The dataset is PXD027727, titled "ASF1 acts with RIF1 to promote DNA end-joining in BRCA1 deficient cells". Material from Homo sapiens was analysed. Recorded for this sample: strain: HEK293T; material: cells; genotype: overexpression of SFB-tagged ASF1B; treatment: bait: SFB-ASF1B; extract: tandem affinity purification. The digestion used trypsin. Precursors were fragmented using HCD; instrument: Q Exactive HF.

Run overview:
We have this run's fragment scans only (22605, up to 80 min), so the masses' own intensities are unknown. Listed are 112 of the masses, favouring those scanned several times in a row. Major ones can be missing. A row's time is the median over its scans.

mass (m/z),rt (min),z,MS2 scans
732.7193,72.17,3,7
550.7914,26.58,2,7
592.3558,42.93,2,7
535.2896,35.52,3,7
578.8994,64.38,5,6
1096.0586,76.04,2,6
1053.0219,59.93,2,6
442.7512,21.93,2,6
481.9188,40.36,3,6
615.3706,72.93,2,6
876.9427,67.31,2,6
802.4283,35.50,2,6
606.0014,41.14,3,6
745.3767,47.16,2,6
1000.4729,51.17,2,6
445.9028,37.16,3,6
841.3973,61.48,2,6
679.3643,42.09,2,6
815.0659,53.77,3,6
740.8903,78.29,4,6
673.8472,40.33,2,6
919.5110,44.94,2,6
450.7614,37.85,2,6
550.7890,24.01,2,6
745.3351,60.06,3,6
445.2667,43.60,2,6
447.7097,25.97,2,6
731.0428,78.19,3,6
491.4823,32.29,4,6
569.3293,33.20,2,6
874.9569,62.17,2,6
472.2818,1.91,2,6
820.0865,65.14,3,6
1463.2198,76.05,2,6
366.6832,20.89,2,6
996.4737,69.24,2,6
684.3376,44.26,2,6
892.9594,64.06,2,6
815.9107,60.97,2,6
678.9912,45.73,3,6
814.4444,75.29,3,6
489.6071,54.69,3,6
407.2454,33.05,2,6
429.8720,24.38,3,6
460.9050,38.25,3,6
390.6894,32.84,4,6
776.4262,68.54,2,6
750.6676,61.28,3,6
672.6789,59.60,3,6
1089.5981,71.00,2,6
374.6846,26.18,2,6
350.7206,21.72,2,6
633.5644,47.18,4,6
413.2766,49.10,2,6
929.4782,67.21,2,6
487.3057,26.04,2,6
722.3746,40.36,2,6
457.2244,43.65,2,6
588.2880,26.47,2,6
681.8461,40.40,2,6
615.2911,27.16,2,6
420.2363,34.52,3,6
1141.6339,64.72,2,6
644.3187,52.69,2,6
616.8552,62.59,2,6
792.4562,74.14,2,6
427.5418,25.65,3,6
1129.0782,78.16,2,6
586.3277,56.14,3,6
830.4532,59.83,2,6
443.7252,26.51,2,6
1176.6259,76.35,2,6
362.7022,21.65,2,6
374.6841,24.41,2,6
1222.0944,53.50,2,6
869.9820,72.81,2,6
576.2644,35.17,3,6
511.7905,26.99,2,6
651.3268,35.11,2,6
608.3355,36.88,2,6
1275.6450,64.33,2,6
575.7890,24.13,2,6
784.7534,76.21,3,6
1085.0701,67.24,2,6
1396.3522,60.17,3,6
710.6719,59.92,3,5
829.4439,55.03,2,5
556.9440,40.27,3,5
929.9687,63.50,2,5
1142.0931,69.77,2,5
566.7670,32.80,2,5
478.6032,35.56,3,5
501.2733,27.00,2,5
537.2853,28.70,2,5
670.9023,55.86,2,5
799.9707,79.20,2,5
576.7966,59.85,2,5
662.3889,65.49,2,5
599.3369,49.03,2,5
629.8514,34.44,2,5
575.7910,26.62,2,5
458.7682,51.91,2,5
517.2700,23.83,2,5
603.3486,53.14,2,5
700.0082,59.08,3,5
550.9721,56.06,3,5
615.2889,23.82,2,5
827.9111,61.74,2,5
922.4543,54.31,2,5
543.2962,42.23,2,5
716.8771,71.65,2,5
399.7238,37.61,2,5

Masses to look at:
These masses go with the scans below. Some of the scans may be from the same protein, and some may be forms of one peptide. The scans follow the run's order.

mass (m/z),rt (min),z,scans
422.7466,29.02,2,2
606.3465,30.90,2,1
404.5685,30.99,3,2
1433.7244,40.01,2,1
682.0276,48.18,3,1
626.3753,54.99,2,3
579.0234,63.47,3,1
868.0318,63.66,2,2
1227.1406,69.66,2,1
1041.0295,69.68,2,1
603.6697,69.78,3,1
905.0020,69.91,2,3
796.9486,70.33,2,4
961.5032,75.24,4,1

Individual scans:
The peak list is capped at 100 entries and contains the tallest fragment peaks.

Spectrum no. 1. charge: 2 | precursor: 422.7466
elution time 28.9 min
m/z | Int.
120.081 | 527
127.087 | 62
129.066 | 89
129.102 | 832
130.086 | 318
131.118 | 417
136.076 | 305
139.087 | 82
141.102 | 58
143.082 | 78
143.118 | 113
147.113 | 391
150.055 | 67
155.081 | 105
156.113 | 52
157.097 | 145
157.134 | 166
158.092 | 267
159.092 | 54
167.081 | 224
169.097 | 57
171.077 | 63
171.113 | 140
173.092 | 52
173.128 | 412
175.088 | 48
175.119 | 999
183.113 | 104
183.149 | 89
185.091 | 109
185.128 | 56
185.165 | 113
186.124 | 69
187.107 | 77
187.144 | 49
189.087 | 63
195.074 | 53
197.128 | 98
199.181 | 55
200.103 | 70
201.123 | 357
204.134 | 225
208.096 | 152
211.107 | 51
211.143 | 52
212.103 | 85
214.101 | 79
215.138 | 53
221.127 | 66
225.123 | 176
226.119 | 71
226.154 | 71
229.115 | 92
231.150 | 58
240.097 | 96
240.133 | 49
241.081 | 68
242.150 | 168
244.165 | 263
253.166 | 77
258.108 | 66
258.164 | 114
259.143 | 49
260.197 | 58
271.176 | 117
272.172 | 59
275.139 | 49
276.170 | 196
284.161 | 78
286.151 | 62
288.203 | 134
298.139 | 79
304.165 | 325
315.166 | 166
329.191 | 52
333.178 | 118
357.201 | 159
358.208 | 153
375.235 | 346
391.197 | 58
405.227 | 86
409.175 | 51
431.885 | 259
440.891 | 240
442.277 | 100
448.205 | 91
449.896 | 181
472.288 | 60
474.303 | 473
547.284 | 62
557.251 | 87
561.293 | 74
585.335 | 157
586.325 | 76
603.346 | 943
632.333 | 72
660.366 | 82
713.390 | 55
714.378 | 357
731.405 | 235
Labelled peaks:
m/z 175.119: y1+
m/z 288.203: y2+
m/z 375.235: y3+
m/z 474.303: y4+
m/z 603.346: y5+
m/z 731.405: y6+
m/z 242.150: b2+
m/z 158.092: y1-NH3+
m/z 271.176: y2-NH3+
m/z 358.208: y3-NH3+
m/z 585.335: y5-H2O+
m/z 586.325: y5-NH3+
m/z 713.390: y6-H2O+
m/z 714.378: y6-NH3+
m/z 357.201: y6-H2O++
m/z 225.123: b2-NH3+
Peptide candidates:
1. LQEVSLR (prob. 99%)
Protein: Chromosome transmission fidelity protein 18 homolog (CHTF18, Q8WVB6) (or a close relative)

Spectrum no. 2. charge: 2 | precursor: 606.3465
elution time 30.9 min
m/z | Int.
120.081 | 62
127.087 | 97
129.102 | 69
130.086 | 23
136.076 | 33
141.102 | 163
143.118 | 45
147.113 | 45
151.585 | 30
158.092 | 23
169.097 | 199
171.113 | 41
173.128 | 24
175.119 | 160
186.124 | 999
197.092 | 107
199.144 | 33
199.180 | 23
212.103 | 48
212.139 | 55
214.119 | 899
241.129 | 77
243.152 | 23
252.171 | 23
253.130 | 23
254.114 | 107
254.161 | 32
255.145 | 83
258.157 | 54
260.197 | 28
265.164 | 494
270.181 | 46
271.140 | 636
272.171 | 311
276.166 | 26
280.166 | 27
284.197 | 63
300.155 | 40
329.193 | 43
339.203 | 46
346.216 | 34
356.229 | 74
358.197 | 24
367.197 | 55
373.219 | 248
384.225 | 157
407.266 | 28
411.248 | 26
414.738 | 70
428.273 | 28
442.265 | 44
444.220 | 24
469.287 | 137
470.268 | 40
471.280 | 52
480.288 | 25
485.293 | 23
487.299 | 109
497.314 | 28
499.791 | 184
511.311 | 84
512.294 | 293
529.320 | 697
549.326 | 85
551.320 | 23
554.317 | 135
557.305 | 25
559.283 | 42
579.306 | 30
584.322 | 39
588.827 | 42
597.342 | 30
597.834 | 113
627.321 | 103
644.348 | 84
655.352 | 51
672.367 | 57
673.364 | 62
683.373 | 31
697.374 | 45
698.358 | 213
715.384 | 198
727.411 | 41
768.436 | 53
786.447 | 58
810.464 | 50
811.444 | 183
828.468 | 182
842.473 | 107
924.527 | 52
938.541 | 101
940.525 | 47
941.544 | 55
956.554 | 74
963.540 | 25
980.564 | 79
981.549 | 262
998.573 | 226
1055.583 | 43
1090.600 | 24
Labelled peaks:
m/z 175.119: y1+
m/z 272.171: y2+
m/z 428.273: y3+
m/z 529.320: y4+
m/z 644.348: y5+
m/z 715.384: y6+
m/z 358.197: y6++
m/z 828.468: y7+
m/z 414.738: y7++
m/z 941.544: y8+
m/z 471.280: y8++
m/z 998.573: y9+
m/z 499.791: y9++
m/z 549.326: y10++
m/z 214.119: b2+
m/z 271.140: b3+
m/z 384.225: b4+
m/z 497.314: b5+
m/z 683.373: b7+
m/z 940.525: b9+
m/z 158.092: y1-NH3+
m/z 254.161: y2-H2O+
m/z 255.145: y2-NH3+
m/z 411.248: y3-NH3+
m/z 511.311: y4-H2O+
m/z 512.294: y4-NH3+
m/z 627.321: y5-NH3+
m/z 697.374: y6-H2O+
m/z 698.358: y6-NH3+
m/z 810.464: y7-H2O+
m/z 811.444: y7-NH3+
m/z 924.527: y8-NH3+
m/z 980.564: y9-H2O+
m/z 981.549: y9-NH3+
m/z 197.092: b2-NH3+
m/z 253.130: b3-H2O+
m/z 254.114: b3-NH3+
m/z 367.197: b4-NH3+
m/z 551.320: b6-NH3+
m/z 186.124: a2+
m/z 356.229: a4+
m/z 597.342: precursor-H2O++
m/z 597.834: precursor-NH3++
m/z 143.118: int. GL-CO
m/z 171.113: int. GL
m/z 258.157: int. TR
m/z 270.181: int. VGL
m/z 284.197: int. GLL
m/z 300.155: int. LAD
m/z 444.220: int. ADTR
Peptide candidates:
1. NVGLLADTRPR (prob. 99%)
Protein: Codanin-1 (CDAN1, Q8IWY9)

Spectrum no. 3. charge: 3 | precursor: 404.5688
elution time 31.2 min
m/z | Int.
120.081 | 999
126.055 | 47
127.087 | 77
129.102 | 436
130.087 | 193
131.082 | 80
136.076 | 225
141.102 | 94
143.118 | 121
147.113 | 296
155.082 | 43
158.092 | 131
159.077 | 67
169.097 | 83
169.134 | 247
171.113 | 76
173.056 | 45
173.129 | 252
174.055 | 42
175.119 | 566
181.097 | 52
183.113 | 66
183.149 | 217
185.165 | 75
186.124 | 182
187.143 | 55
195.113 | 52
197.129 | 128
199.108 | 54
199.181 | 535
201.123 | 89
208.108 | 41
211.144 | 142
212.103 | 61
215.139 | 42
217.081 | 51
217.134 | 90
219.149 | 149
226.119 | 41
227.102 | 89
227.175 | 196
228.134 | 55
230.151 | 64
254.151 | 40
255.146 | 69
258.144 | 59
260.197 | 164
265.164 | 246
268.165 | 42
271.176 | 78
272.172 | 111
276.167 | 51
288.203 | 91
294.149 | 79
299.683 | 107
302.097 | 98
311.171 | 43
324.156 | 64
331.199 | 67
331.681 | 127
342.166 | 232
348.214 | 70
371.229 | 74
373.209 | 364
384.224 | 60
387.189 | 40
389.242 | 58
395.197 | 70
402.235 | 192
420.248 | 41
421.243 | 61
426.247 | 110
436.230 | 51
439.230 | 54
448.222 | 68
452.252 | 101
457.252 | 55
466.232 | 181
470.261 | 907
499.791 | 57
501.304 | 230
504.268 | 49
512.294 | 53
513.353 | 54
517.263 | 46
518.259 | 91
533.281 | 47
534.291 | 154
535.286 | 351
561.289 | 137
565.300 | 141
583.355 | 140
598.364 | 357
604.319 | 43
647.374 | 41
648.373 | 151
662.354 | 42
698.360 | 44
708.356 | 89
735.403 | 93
The same neutral mass as scan 2, in a different charge state and at about the same time. Recurring here: scan 2's b4+, y1+, y2+ and y9++.
Labelled peaks:
m/z 175.119: y1+
m/z 272.172: y2+
m/z 265.164: y4++
m/z 499.791: y9++
m/z 384.224: b4+
m/z 158.092: y1-NH3+
m/z 255.146: y2-NH3+
m/z 512.294: y4-NH3+
m/z 698.360: y6-NH3+
m/z 186.124: a2+
Peptide candidates:
1. NVGLLADTRPR (prob. 90%)
Protein: Codanin-1 (CDAN1, Q8IWY9)

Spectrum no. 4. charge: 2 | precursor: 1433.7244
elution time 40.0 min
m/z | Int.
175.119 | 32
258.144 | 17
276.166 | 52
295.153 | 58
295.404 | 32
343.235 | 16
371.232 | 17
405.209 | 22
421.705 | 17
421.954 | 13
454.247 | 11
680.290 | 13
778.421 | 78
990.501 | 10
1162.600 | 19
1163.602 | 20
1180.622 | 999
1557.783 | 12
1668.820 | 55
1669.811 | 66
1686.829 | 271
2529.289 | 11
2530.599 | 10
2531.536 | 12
Labelled peaks: none made
Peptide candidates: none found

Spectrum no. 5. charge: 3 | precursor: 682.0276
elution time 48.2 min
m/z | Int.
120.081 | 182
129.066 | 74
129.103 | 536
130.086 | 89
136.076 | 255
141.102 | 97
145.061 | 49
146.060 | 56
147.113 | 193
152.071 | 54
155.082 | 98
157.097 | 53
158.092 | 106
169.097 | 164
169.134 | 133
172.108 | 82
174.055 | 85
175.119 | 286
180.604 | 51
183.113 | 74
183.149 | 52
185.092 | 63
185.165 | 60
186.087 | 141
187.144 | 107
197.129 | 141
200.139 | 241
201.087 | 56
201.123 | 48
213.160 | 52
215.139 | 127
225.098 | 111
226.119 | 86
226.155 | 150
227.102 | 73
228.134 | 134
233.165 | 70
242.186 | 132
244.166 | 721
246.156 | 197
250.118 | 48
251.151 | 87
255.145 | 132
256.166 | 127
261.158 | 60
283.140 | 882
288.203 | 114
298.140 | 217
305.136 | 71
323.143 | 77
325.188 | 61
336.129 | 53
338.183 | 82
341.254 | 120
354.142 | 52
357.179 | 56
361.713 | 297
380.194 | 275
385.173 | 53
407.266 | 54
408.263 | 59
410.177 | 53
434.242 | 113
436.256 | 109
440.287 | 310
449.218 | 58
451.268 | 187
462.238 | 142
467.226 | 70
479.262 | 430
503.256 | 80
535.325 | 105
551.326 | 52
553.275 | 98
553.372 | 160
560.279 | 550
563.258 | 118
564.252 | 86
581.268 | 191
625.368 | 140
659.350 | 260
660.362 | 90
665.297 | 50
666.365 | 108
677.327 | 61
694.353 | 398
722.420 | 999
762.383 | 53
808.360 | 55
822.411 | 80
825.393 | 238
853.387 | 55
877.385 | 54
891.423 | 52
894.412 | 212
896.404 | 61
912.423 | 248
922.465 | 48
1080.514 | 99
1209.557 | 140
Labelled peaks:
m/z 147.113: y1+
m/z 244.166: y2+
m/z 440.287: y4+
m/z 625.368: y6+
m/z 722.420: y7+
m/z 361.713: y7++
m/z 228.134: b2+
m/z 357.179: b3+
m/z 581.268: b5+
m/z 694.353: b6+
m/z 825.393: b7+
m/z 912.423: b8+
m/z 1080.514: b10+
m/z 1209.557: b11+
m/z 129.103: y1-H2O+
m/z 130.086: y1-NH3+
m/z 226.155: y2-H2O+
m/z 563.258: b5-H2O+
m/z 677.327: b6-NH3+
m/z 808.360: b7-NH3+
m/z 894.412: b8-H2O+
m/z 200.139: a2+
m/z 553.275: a5+
m/z 283.140: int. PGQ
m/z 298.140: int. PAE
m/z 325.188: int. QPV
m/z 336.129: int. ESH-H2O
m/z 338.183: int. SHL
m/z 354.142: int. ESH
m/z 380.194: int. PGQP
m/z 385.173: int. SPAE
m/z 467.226: int. LESH
m/z 479.262: int. PGQPV
Peptide candidates:
1. NLESHLMSPAEIPGQPVPK (prob. 99%)
Protein: Eukaryotic translation initiation factor 4E transporter (EIF4ENIF1, Q9NRA8)

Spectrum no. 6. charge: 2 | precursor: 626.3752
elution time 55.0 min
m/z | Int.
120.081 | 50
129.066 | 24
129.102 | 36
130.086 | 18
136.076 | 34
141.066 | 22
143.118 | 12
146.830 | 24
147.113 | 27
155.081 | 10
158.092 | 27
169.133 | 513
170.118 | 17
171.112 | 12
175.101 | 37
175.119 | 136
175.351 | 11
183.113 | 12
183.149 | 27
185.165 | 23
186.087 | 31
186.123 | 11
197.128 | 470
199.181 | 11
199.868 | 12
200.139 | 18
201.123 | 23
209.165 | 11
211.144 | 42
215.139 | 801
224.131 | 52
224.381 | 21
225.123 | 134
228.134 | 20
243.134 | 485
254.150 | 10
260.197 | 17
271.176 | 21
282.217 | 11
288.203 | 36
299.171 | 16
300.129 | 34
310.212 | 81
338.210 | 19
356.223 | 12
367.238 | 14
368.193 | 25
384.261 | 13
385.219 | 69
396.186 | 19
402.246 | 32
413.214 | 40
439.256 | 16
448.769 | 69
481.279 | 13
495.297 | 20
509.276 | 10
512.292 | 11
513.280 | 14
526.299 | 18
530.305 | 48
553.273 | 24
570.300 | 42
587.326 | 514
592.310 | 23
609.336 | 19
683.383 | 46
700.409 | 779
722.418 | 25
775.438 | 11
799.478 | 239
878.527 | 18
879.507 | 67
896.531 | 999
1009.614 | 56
Labelled peaks:
m/z 175.119: y1+
m/z 288.203: y2+
m/z 402.246: y3+
m/z 530.305: y4+
m/z 587.326: y5+
m/z 700.409: y6+
m/z 799.478: y7+
m/z 896.531: y8+
m/z 448.769: y8++
m/z 1009.614: y9+
m/z 243.134: b2+
m/z 158.092: y1-NH3+
m/z 271.176: y2-NH3+
m/z 385.219: y3-NH3+
m/z 512.292: y4-H2O+
m/z 513.280: y4-NH3+
m/z 570.300: y5-NH3+
m/z 683.383: y6-NH3+
m/z 879.507: y8-NH3+
m/z 225.123: b2-H2O+
m/z 338.210: b3-H2O+
m/z 215.139: a2+
m/z 143.118: int. IG-CO
m/z 169.133: int. PV-CO
m/z 171.112: int. IG
m/z 183.149: int. LP-CO
m/z 186.087: int. GQ
m/z 197.128: int. PV
m/z 200.139: int. NL-CO
m/z 211.144: int. LP
m/z 228.134: int. NL
m/z 299.171: int. IGQ
m/z 300.129: int. GQN
m/z 310.212: int. LPV
m/z 413.214: int. IGQN
m/z 609.336: int. PVIGQN
Peptide candidates:
1. ELLPVIGQNLR (prob. 99%)
Protein: Protein HIRA (HIRA, P54198)

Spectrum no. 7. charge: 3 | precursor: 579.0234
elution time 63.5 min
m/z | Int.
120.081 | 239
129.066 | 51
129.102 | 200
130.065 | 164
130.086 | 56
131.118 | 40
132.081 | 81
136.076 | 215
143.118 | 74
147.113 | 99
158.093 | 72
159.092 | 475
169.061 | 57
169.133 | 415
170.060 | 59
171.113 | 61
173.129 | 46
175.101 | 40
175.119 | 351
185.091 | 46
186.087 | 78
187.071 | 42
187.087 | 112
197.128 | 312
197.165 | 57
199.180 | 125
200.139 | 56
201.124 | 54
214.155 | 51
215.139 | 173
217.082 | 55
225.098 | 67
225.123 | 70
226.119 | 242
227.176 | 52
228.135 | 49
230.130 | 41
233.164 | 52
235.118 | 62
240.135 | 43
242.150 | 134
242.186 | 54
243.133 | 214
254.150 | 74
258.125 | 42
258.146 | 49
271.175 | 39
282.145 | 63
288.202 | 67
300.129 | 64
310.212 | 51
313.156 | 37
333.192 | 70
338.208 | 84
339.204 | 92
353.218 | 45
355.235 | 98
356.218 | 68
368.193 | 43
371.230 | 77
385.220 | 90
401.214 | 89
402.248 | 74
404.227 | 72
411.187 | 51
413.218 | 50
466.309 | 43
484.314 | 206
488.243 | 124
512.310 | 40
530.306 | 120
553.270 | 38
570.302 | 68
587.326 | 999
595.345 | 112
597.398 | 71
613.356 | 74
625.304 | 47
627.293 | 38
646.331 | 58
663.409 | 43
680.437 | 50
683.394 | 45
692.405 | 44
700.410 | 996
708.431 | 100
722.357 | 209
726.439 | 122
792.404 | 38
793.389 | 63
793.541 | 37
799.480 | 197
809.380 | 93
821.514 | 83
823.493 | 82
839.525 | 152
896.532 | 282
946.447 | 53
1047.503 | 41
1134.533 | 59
Compared with scan 6, this peptide measures about 483.31 Da heavier. Recurring here: scan 6's y1+, y2+, y3+, y4+, y5+, y6+, y7+ and y8+.
Labelled peaks:
m/z 175.119: y1+
m/z 288.202: y2+
m/z 402.248: y3+
m/z 530.306: y4+
m/z 587.326: y5+
m/z 700.410: y6+
m/z 799.480: y7+
m/z 896.532: y8+
m/z 243.133: b2+
m/z 356.218: b3+
m/z 484.314: b4+
m/z 613.356: b5+
m/z 726.439: b6+
m/z 839.525: b7+
m/z 158.093: y1-NH3+
m/z 271.175: y2-NH3+
m/z 385.220: y3-NH3+
m/z 570.302: y5-NH3+
m/z 225.123: b2-H2O+
m/z 338.208: b3-H2O+
m/z 595.345: b5-H2O+
m/z 708.431: b6-H2O+
m/z 821.514: b7-H2O+
m/z 215.139: a2+
m/z 143.118: int. IG-CO
m/z 169.133: int. PV-CO
m/z 171.113: int. IG
m/z 186.087: int. GQ
m/z 197.128: int. PV
m/z 199.180: int. LL-CO
m/z 200.139: int. NL-CO
m/z 227.176: int. LL
m/z 228.135: int. NL
m/z 240.135: int. KE-H2O
m/z 242.186: int. LK
m/z 258.146: int. KE
m/z 300.129: int. GQN
m/z 310.212: int. LPV
m/z 353.218: int. LKE-H2O
m/z 371.230: int. LKE
Peptide candidates:
1. ELLKELLPVIGQNLR (prob. 99%)
Protein: Protein HIRA (HIRA, P54198)
Another precursor seems to contribute: EGLEAWPQLLQLLQHSTHSPHSPER/5 at m/z 578.90, with b2+ 187.071, y3+ 401.214, y4+ 488.243, y5+ 625.304, y6+ 722.357, y8+ 946.447, y9+ 1047.503, y10+ 1134.533

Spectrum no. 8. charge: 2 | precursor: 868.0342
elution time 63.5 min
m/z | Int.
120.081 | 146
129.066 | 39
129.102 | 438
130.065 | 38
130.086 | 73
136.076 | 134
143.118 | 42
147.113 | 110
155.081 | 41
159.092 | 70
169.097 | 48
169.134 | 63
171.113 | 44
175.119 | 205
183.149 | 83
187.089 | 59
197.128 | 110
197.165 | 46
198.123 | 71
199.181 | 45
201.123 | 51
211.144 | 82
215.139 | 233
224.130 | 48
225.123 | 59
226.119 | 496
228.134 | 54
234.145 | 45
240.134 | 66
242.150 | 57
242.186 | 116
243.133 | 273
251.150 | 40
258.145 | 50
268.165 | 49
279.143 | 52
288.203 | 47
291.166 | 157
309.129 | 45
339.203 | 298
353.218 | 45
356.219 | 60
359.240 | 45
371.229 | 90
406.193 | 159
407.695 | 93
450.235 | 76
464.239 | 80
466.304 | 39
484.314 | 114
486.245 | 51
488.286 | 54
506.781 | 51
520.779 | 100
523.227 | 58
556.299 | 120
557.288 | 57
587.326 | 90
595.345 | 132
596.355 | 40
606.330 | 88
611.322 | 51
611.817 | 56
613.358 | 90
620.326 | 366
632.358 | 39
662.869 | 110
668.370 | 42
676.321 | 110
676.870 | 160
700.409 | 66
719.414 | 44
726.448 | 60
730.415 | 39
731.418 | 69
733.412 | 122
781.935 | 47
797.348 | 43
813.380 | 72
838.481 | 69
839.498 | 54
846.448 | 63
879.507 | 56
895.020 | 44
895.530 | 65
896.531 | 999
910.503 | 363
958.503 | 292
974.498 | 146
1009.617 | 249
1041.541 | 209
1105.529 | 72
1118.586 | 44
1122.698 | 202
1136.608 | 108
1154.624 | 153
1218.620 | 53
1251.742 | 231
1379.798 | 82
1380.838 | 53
Same neutral mass as scan 7, at another charge and at about the same time. Recurring here: that scan's b3+, b4+, b5+, y1+, y2+, y5+, y6+ and y8+.
Labelled peaks:
m/z 175.119: y1+
m/z 288.203: y2+
m/z 587.326: y5+
m/z 700.409: y6+
m/z 896.531: y8+
m/z 1009.617: y9+
m/z 1122.698: y10+
m/z 1251.742: y11+
m/z 243.133: b2+
m/z 356.219: b3+
m/z 484.314: b4+
m/z 613.358: b5+
m/z 879.507: y8-NH3+
m/z 225.123: b2-H2O+
m/z 466.304: b4-H2O+
m/z 595.345: b5-H2O+
m/z 215.139: a2+
m/z 353.218: int. LKE-H2O
m/z 371.229: int. LKE
Peptide candidates:
1. ELLKELLPVIGQNLR (prob. 99%)
Protein: Protein HIRA (HIRA, P54198)

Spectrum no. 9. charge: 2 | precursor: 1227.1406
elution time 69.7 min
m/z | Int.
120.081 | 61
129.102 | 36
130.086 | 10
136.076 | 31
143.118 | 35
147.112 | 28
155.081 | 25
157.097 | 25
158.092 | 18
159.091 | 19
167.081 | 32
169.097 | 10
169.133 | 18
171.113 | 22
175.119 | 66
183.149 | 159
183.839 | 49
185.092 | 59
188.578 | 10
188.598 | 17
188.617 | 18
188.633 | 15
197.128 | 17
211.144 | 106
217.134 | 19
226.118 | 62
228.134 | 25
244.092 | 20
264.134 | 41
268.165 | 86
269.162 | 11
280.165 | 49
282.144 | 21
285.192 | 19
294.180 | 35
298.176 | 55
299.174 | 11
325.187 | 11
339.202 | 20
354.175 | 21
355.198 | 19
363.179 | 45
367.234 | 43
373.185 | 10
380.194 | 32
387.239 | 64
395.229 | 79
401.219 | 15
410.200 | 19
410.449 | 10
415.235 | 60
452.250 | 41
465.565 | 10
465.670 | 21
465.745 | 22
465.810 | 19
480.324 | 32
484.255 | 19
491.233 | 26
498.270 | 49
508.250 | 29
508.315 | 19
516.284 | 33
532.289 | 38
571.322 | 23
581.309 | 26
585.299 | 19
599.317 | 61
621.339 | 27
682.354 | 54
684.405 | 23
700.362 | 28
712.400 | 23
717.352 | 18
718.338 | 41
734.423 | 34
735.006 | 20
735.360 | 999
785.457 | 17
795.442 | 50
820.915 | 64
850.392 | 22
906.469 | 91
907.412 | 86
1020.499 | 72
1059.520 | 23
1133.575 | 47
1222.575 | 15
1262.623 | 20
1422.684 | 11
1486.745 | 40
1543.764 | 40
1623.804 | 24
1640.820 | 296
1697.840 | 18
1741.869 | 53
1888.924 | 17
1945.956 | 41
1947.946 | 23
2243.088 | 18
Labelled peaks:
m/z 175.119: y1+
m/z 363.179: y3+
m/z 491.233: y4+
m/z 735.360: y6+
m/z 850.392: y7+
m/z 907.412: y8+
m/z 1020.499: y9+
m/z 1133.575: y10+
m/z 1486.745: y13+
m/z 1543.764: y14+
m/z 1640.820: y15+
m/z 820.915: y15++
m/z 1741.869: y16+
m/z 1888.924: y17+
m/z 1945.956: y18+
m/z 211.144: b2+
m/z 298.176: b3+
m/z 395.229: b4+
m/z 508.315: b5+
m/z 712.400: b7+
m/z 158.092: y1-NH3+
m/z 718.338: y6-NH3+
m/z 1623.804: y15-NH3+
m/z 280.165: b3-H2O+
m/z 795.442: b8-H2O+
m/z 183.149: a2+
m/z 367.234: a4+
m/z 684.405: a7+
m/z 143.118: int. IG-CO
m/z 155.081: int. PG
m/z 157.097: int. PS-CO
m/z 167.081: int. PS-H2O
m/z 171.113: int. IG
m/z 185.092: int. PS
m/z 226.118: int. PQ
m/z 264.134: int. PSP-H2O
m/z 268.165: int. PIG
m/z 282.144: int. PSP
m/z 354.175: int. PQQ
m/z 355.198: int. SPIG
m/z 373.185: int. PFQ
m/z 380.194: int. PGPQ
m/z 415.235: int. PIGF
m/z 452.250: int. PSPIG
m/z 508.250: int. PGPQQ
m/z 516.284: int. PIGFT
m/z 599.317: int. PSPIGF
m/z 621.339: int. PGPQQL
m/z 120.081: immonium F
Peptide candidates:
1. IPSPIGFTPGPQQLLGDPFQGMR (prob. 99%)
Protein: Eukaryotic translation initiation factor 4E transporter (EIF4ENIF1, Q9NRA8)

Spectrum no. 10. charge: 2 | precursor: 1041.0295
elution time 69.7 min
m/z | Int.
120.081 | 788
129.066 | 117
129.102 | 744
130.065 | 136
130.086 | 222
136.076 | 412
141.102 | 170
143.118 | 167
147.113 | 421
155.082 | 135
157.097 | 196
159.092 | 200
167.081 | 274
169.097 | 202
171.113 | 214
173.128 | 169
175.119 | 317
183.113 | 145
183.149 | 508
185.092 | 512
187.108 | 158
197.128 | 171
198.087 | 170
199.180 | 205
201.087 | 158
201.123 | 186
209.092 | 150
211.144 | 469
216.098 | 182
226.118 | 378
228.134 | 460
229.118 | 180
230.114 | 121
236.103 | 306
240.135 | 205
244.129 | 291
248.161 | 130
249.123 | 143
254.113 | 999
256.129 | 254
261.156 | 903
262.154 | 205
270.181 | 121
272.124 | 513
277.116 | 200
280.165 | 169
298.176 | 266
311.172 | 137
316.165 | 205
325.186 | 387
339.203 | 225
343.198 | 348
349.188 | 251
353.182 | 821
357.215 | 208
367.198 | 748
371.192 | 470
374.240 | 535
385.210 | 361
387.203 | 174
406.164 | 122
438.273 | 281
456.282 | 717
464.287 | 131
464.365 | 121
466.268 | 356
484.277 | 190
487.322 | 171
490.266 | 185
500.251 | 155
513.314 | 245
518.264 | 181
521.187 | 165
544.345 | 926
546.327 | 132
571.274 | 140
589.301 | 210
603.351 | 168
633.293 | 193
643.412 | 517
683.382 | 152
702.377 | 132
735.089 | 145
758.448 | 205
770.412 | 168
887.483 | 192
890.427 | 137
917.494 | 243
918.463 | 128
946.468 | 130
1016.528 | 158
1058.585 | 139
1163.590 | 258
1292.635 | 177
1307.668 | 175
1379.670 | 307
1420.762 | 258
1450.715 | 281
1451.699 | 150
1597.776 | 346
Labelled peaks:
m/z 147.113: y1+
m/z 261.156: y2+
m/z 374.240: y3+
m/z 487.322: y4+
m/z 544.345: y5+
m/z 643.412: y6+
m/z 758.448: y7+
m/z 887.483: y8+
m/z 1016.528: y9+
m/z 1163.590: y10+
m/z 1292.635: y11+
m/z 1379.670: y12+
m/z 1450.715: y13+
m/z 1597.776: y14+
m/z 211.144: b2+
m/z 298.176: b3+
m/z 385.210: b4+
m/z 484.277: b5+
m/z 702.377: b7+
m/z 918.463: b9+
m/z 129.102: y1-H2O+
m/z 130.086: y1-NH3+
m/z 244.129: y2-NH3+
m/z 357.215: y3-NH3+
m/z 500.251: y9-NH3++
m/z 280.165: b3-H2O+
m/z 367.198: b4-H2O+
m/z 466.268: b5-H2O+
m/z 183.149: a2+
m/z 270.181: a3+
m/z 456.282: a5+
m/z 254.113: int. PSS-H2O
m/z 272.124: int. PSS
m/z 371.192: int. PSSV
m/z 406.164: int. EFE
m/z 518.264: int. PSSVF
m/z 521.187: int. FEED
m/z 589.301: int. PSSVFA
m/z 120.081: immonium F
Peptide candidates:
1. LPSSVFASEFEEDVGLLNK (prob. 99%)
Protein: Protein LTV1 homolog (LTV1, Q96GA3)

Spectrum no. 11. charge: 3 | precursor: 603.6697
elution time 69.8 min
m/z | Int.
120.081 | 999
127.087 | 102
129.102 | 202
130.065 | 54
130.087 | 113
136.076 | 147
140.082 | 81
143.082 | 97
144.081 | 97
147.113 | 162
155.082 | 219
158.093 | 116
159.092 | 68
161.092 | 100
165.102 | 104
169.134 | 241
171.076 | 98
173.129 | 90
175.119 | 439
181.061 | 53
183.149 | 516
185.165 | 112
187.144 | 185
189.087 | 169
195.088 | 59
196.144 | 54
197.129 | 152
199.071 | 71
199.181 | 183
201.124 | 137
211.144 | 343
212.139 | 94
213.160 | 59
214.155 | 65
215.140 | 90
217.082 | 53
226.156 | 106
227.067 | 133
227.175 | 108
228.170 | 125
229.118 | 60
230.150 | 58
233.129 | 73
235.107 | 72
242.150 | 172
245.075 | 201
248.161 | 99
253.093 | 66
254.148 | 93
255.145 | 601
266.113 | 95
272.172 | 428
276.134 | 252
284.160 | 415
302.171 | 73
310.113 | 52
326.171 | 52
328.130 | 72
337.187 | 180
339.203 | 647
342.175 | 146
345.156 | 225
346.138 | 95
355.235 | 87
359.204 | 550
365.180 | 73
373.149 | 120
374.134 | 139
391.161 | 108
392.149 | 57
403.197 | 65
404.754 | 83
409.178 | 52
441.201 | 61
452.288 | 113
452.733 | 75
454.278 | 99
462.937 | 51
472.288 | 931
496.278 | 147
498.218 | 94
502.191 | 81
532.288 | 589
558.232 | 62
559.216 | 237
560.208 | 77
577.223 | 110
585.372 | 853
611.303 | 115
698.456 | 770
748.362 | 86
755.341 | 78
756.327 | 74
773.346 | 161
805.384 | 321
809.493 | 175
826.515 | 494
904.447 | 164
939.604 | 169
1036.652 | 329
Labelled peaks:
m/z 175.119: y1+
m/z 272.172: y2+
m/z 359.204: y3+
m/z 472.288: y4+
m/z 585.372: y5+
m/z 698.456: y6+
m/z 826.515: y7+
m/z 939.604: y8+
m/z 1036.652: y9+
m/z 245.075: b2+
m/z 392.149: b3+
m/z 577.223: b5+
m/z 773.346: b7+
m/z 158.093: y1-NH3+
m/z 255.145: y2-NH3+
m/z 342.175: y3-NH3+
m/z 454.278: y4-H2O+
m/z 809.493: y7-NH3+
m/z 404.754: y7-H2O++
m/z 227.067: b2-H2O+
m/z 374.134: b3-H2O+
m/z 502.191: b4-H2O+
m/z 559.216: b5-H2O+
m/z 755.341: b7-H2O+
m/z 756.327: b7-NH3+
m/z 217.082: a2+
m/z 127.087: int. GP-CO
m/z 155.082: int. GP
m/z 169.134: int. PV-CO
m/z 173.129: int. LS-CO
m/z 183.149: int. PL-CO
m/z 197.129: int. PV
m/z 199.181: int. LL-CO
m/z 201.124: int. LS
m/z 211.144: int. PL
m/z 214.155: int. LQ-CO
m/z 227.175: int. LL
m/z 242.150: int. LQ
m/z 254.148: int. GPV
m/z 276.134: int. FQ
m/z 339.203: int. PLQ
m/z 355.235: int. LQL
m/z 391.161: int. DFQ
m/z 452.288: int. PLQL
m/z 120.081: immonium F
Peptide candidates:
1. EDFQGPVPLQLLLSPR (prob. 99%)
Protein: Codanin-1 (CDAN1, Q8IWY9)
Another precursor seems to contribute: STLVGHDTFTK/2 at m/z 603.31, with y1+ 147.113, b2+ 189.087, y2+ 248.161, b3+ 302.171, y4+ 496.278, y5+ 611.303, y6+ 748.362, y7+ 805.384, y8+ 904.447

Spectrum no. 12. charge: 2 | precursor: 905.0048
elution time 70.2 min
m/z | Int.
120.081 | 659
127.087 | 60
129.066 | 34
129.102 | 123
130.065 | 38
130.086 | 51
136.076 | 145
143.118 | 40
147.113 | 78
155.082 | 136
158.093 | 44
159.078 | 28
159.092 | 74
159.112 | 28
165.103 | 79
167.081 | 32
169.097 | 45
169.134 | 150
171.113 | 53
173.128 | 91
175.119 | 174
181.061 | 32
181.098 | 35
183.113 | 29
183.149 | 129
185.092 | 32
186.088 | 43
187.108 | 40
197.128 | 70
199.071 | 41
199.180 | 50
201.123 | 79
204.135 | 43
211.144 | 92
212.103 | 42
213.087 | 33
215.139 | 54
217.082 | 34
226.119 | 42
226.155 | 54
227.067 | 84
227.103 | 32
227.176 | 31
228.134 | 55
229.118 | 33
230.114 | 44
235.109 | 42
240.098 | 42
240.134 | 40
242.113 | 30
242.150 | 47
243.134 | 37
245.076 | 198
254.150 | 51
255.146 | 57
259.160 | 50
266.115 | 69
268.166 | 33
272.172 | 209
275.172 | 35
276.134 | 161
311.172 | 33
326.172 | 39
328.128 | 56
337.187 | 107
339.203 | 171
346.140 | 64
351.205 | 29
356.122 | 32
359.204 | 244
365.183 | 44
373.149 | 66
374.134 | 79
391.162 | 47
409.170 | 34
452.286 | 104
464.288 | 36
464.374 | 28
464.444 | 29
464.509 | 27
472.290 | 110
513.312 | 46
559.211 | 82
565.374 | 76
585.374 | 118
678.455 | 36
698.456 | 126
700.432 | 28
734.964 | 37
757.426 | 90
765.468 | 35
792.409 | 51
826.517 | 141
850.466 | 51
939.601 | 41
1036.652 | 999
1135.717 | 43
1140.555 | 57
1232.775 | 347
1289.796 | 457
The same neutral mass as scan 11, in a different charge state and at about the same time. The peaks in common include that scan's y2+, y3+, y4+, y5+, y6+, y7+, y8+ and y9+.
Labelled peaks:
m/z 175.119: y1+
m/z 272.172: y2+
m/z 359.204: y3+
m/z 472.290: y4+
m/z 585.374: y5+
m/z 698.456: y6+
m/z 826.517: y7+
m/z 939.601: y8+
m/z 1036.652: y9+
m/z 1135.717: y10+
m/z 1232.775: y11+
m/z 1289.796: y12+
m/z 245.076: b2+
m/z 158.093: y1-NH3+
m/z 255.146: y2-NH3+
m/z 700.432: y13-H2O++
m/z 227.067: b2-H2O+
m/z 374.134: b3-H2O+
m/z 559.211: b5-H2O+
m/z 217.082: a2+
m/z 127.087: int. GP-CO
m/z 155.082: int. GP
m/z 167.081: int. SP-H2O
m/z 169.134: int. PV-CO
m/z 173.128: int. LS-CO
m/z 183.113: int. LS-H2O
m/z 183.149: int. PL-CO
m/z 185.092: int. SP
m/z 186.088: int. QG
m/z 197.128: int. PV
m/z 199.180: int. LL-CO
m/z 201.123: int. LS
m/z 211.144: int. PL
m/z 227.176: int. LL
m/z 242.150: int. LQ
m/z 254.150: int. GPV
m/z 276.134: int. FQ
m/z 339.203: int. PLQ
m/z 351.205: int. GPVP
m/z 391.162: int. DFQ
m/z 452.286: int. PLQL
m/z 565.374: int. PLQLL
m/z 678.455: int. PLQLLL
m/z 120.081: immonium F
Peptide candidates:
1. EDFQGPVPLQLLLSPR (prob. 99%)
Protein: Codanin-1 (CDAN1, Q8IWY9)

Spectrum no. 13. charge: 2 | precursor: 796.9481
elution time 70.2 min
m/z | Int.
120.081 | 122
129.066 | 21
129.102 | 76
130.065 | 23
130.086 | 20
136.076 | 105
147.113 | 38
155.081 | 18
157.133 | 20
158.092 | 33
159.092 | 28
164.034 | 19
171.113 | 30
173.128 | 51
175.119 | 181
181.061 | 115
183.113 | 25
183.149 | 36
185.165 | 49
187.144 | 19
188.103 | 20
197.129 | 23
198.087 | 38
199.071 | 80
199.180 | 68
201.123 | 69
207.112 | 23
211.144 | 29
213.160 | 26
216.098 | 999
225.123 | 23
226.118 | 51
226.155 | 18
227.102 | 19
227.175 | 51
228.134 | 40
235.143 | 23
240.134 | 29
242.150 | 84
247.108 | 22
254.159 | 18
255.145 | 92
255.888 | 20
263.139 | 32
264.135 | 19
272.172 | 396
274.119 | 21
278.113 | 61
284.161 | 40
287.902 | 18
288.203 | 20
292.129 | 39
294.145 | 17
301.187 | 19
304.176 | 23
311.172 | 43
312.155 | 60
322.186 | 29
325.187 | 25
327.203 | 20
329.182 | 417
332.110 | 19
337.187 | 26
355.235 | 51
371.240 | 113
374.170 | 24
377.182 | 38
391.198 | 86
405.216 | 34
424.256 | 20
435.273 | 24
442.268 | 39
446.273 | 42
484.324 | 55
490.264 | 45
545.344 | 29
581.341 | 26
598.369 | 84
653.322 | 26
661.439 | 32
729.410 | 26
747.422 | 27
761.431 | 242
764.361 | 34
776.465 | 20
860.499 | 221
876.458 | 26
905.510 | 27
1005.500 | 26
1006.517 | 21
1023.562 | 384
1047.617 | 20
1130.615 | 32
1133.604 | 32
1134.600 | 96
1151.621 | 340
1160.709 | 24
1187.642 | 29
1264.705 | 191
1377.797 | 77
Labelled peaks:
m/z 175.119: y1+
m/z 272.172: y2+
m/z 371.240: y3+
m/z 484.324: y4+
m/z 598.369: y5+
m/z 761.431: y6+
m/z 860.499: y7+
m/z 1023.562: y8+
m/z 1151.621: y9+
m/z 1264.705: y10+
m/z 1377.797: y11+
m/z 216.098: b2+
m/z 329.182: b3+
m/z 442.268: b4+
m/z 158.092: y1-NH3+
m/z 254.159: y2-H2O+
m/z 255.145: y2-NH3+
m/z 581.341: y5-NH3+
m/z 1134.600: y9-NH3+
m/z 198.087: b2-H2O+
m/z 199.071: b2-NH3+
m/z 311.172: b3-H2O+
m/z 312.155: b3-NH3+
m/z 424.256: b4-H2O+
m/z 188.103: a2+
m/z 301.187: a3+
m/z 185.165: int. LV-CO
m/z 197.129: int. VP
m/z 199.180: int. LL-CO
m/z 213.160: int. LV
m/z 227.175: int. LL
m/z 228.134: int. NL
m/z 235.143: int. YV-CO
m/z 242.150: int. QL
m/z 263.139: int. YV
m/z 264.135: int. QY-CO
m/z 278.113: int. YN
m/z 292.129: int. QY
m/z 327.203: int. NLV
m/z 355.235: int. QLL
m/z 377.182: int. VYN
m/z 391.198: int. QYV
m/z 405.216: int. LQY
m/z 490.264: int. VYNL
m/z 136.076: immonium Y
Peptide candidates:
1. SQLLQYVYNLVPR (prob. 99%)
Protein: DNA replication licensing factor MCM4 (MCM4, P33991)

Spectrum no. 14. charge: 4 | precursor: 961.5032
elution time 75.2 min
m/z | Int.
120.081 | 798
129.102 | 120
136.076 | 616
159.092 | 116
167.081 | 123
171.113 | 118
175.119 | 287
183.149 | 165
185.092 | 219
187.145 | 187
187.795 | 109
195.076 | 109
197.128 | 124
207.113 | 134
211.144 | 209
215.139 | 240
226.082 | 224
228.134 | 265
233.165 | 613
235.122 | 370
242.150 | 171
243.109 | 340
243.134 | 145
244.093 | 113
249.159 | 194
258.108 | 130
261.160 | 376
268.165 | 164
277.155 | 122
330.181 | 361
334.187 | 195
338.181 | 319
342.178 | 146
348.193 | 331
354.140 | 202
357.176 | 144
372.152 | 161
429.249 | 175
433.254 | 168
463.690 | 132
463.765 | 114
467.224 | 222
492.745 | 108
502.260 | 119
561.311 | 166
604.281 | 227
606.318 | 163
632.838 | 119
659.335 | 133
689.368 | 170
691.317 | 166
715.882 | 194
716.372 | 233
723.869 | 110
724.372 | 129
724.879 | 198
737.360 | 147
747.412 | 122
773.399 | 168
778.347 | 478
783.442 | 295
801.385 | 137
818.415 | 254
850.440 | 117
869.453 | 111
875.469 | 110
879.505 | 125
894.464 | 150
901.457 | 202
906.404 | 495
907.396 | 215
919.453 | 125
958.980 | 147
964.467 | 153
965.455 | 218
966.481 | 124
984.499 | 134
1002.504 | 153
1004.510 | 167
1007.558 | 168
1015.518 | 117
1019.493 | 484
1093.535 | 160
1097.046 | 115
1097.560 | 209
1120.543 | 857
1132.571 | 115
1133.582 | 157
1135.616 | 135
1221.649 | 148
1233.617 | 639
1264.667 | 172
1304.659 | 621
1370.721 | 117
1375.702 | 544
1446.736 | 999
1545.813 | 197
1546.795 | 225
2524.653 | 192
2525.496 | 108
Labelled peaks:
m/z 175.119: y1+
m/z 338.181: y2+
m/z 467.224: y3+
m/z 604.281: y4+
m/z 691.317: y5+
m/z 778.347: y6+
m/z 906.404: y7+
m/z 1019.493: y8+
m/z 1120.543: y9+
m/z 1233.617: y10+
m/z 1304.659: y11+
m/z 1375.702: y12+
m/z 1446.736: y13+
m/z 723.869: y13++
m/z 1545.813: y14+
m/z 773.399: y14++
m/z 894.464: y16++
m/z 958.980: y17++
m/z 1015.518: y18++
m/z 1097.046: y19++
m/z 1132.571: y20++
m/z 261.160: b2+
m/z 348.193: b3+
m/z 879.505: b8+
m/z 1007.558: b9+
m/z 1135.616: b10+
m/z 1264.667: b11+
m/z 632.838: b11++
m/z 330.181: b3-H2O+
m/z 429.249: b4-H2O+
m/z 724.879: b13-H2O++
m/z 233.165: a2+
m/z 171.113: int. VA
m/z 187.145: int. TL-CO
m/z 197.128: int. VP
m/z 215.139: int. TL
m/z 226.082: int. EN-H2O
m/z 228.134: int. VQ
m/z 242.150: int. LQ
m/z 243.109: int. NQ
m/z 243.134: int. LE
m/z 244.093: int. EN
m/z 249.159: int. YL-CO
m/z 258.108: int. QE
m/z 277.155: int. YL
m/z 334.187: int. VPH
m/z 342.178: int. NQV
m/z 354.140: int. SHE
m/z 357.176: int. LEN
m/z 372.152: int. ENQ
m/z 433.254: int. VPHV
m/z 561.311: int. PHVVQ
m/z 689.368: int. PHVVQQ
m/z 120.081: immonium F
m/z 136.076: immonium Y
m/z 724.372: y13++ 13C
Peptide candidates:
1. LFSVPHVVQQETTLAYLENQVAAALTLQSSHEYR (prob. 99%)
Protein: Protein HIRA (HIRA, P54198)

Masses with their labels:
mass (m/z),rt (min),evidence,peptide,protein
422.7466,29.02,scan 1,LQEVSLR,CHTF18 (or a close relative)
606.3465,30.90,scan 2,NVGLLADTRPR,CDAN1
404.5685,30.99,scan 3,NVGLLADTRPR,CDAN1
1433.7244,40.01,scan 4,unassigned,-
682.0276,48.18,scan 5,NLESHLMSPAEIPGQPVPK,EIF4ENIF1
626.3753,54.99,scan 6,ELLPVIGQNLR,HIRA
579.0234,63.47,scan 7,ELLKELLPVIGQNLR,HIRA
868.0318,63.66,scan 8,ELLKELLPVIGQNLR,HIRA
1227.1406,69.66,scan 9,IPSPIGFTPGPQQLLGDPFQGMR,EIF4ENIF1
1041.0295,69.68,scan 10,LPSSVFASEFEEDVGLLNK,LTV1
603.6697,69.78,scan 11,EDFQGPVPLQLLLSPR,CDAN1
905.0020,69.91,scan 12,EDFQGPVPLQLLLSPR,CDAN1
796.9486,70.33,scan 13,SQLLQYVYNLVPR,MCM4
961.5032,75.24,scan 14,LFSVPHVVQQETTLAYLENQVAAALTLQSSHEYR,HIRA

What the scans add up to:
- Scans 2, 3, 11 and 12: 2 peptides of Codanin-1 (CDAN1, Q8IWY9). These scans cover residues 1123-1149 of its 1227 residues.
- Scans 5 and 9: 2 peptides of Eukaryotic translation initiation factor 4E transporter (EIF4ENIF1, Q9NRA8). These scans cover residues 506-524 and 585-607 of its 985 residues.
- Scans 6, 7, 8 and 14: 3 peptides of Protein HIRA (HIRA, P54198). These scans cover residues 903-936 and 985-999 of its 1017 residues.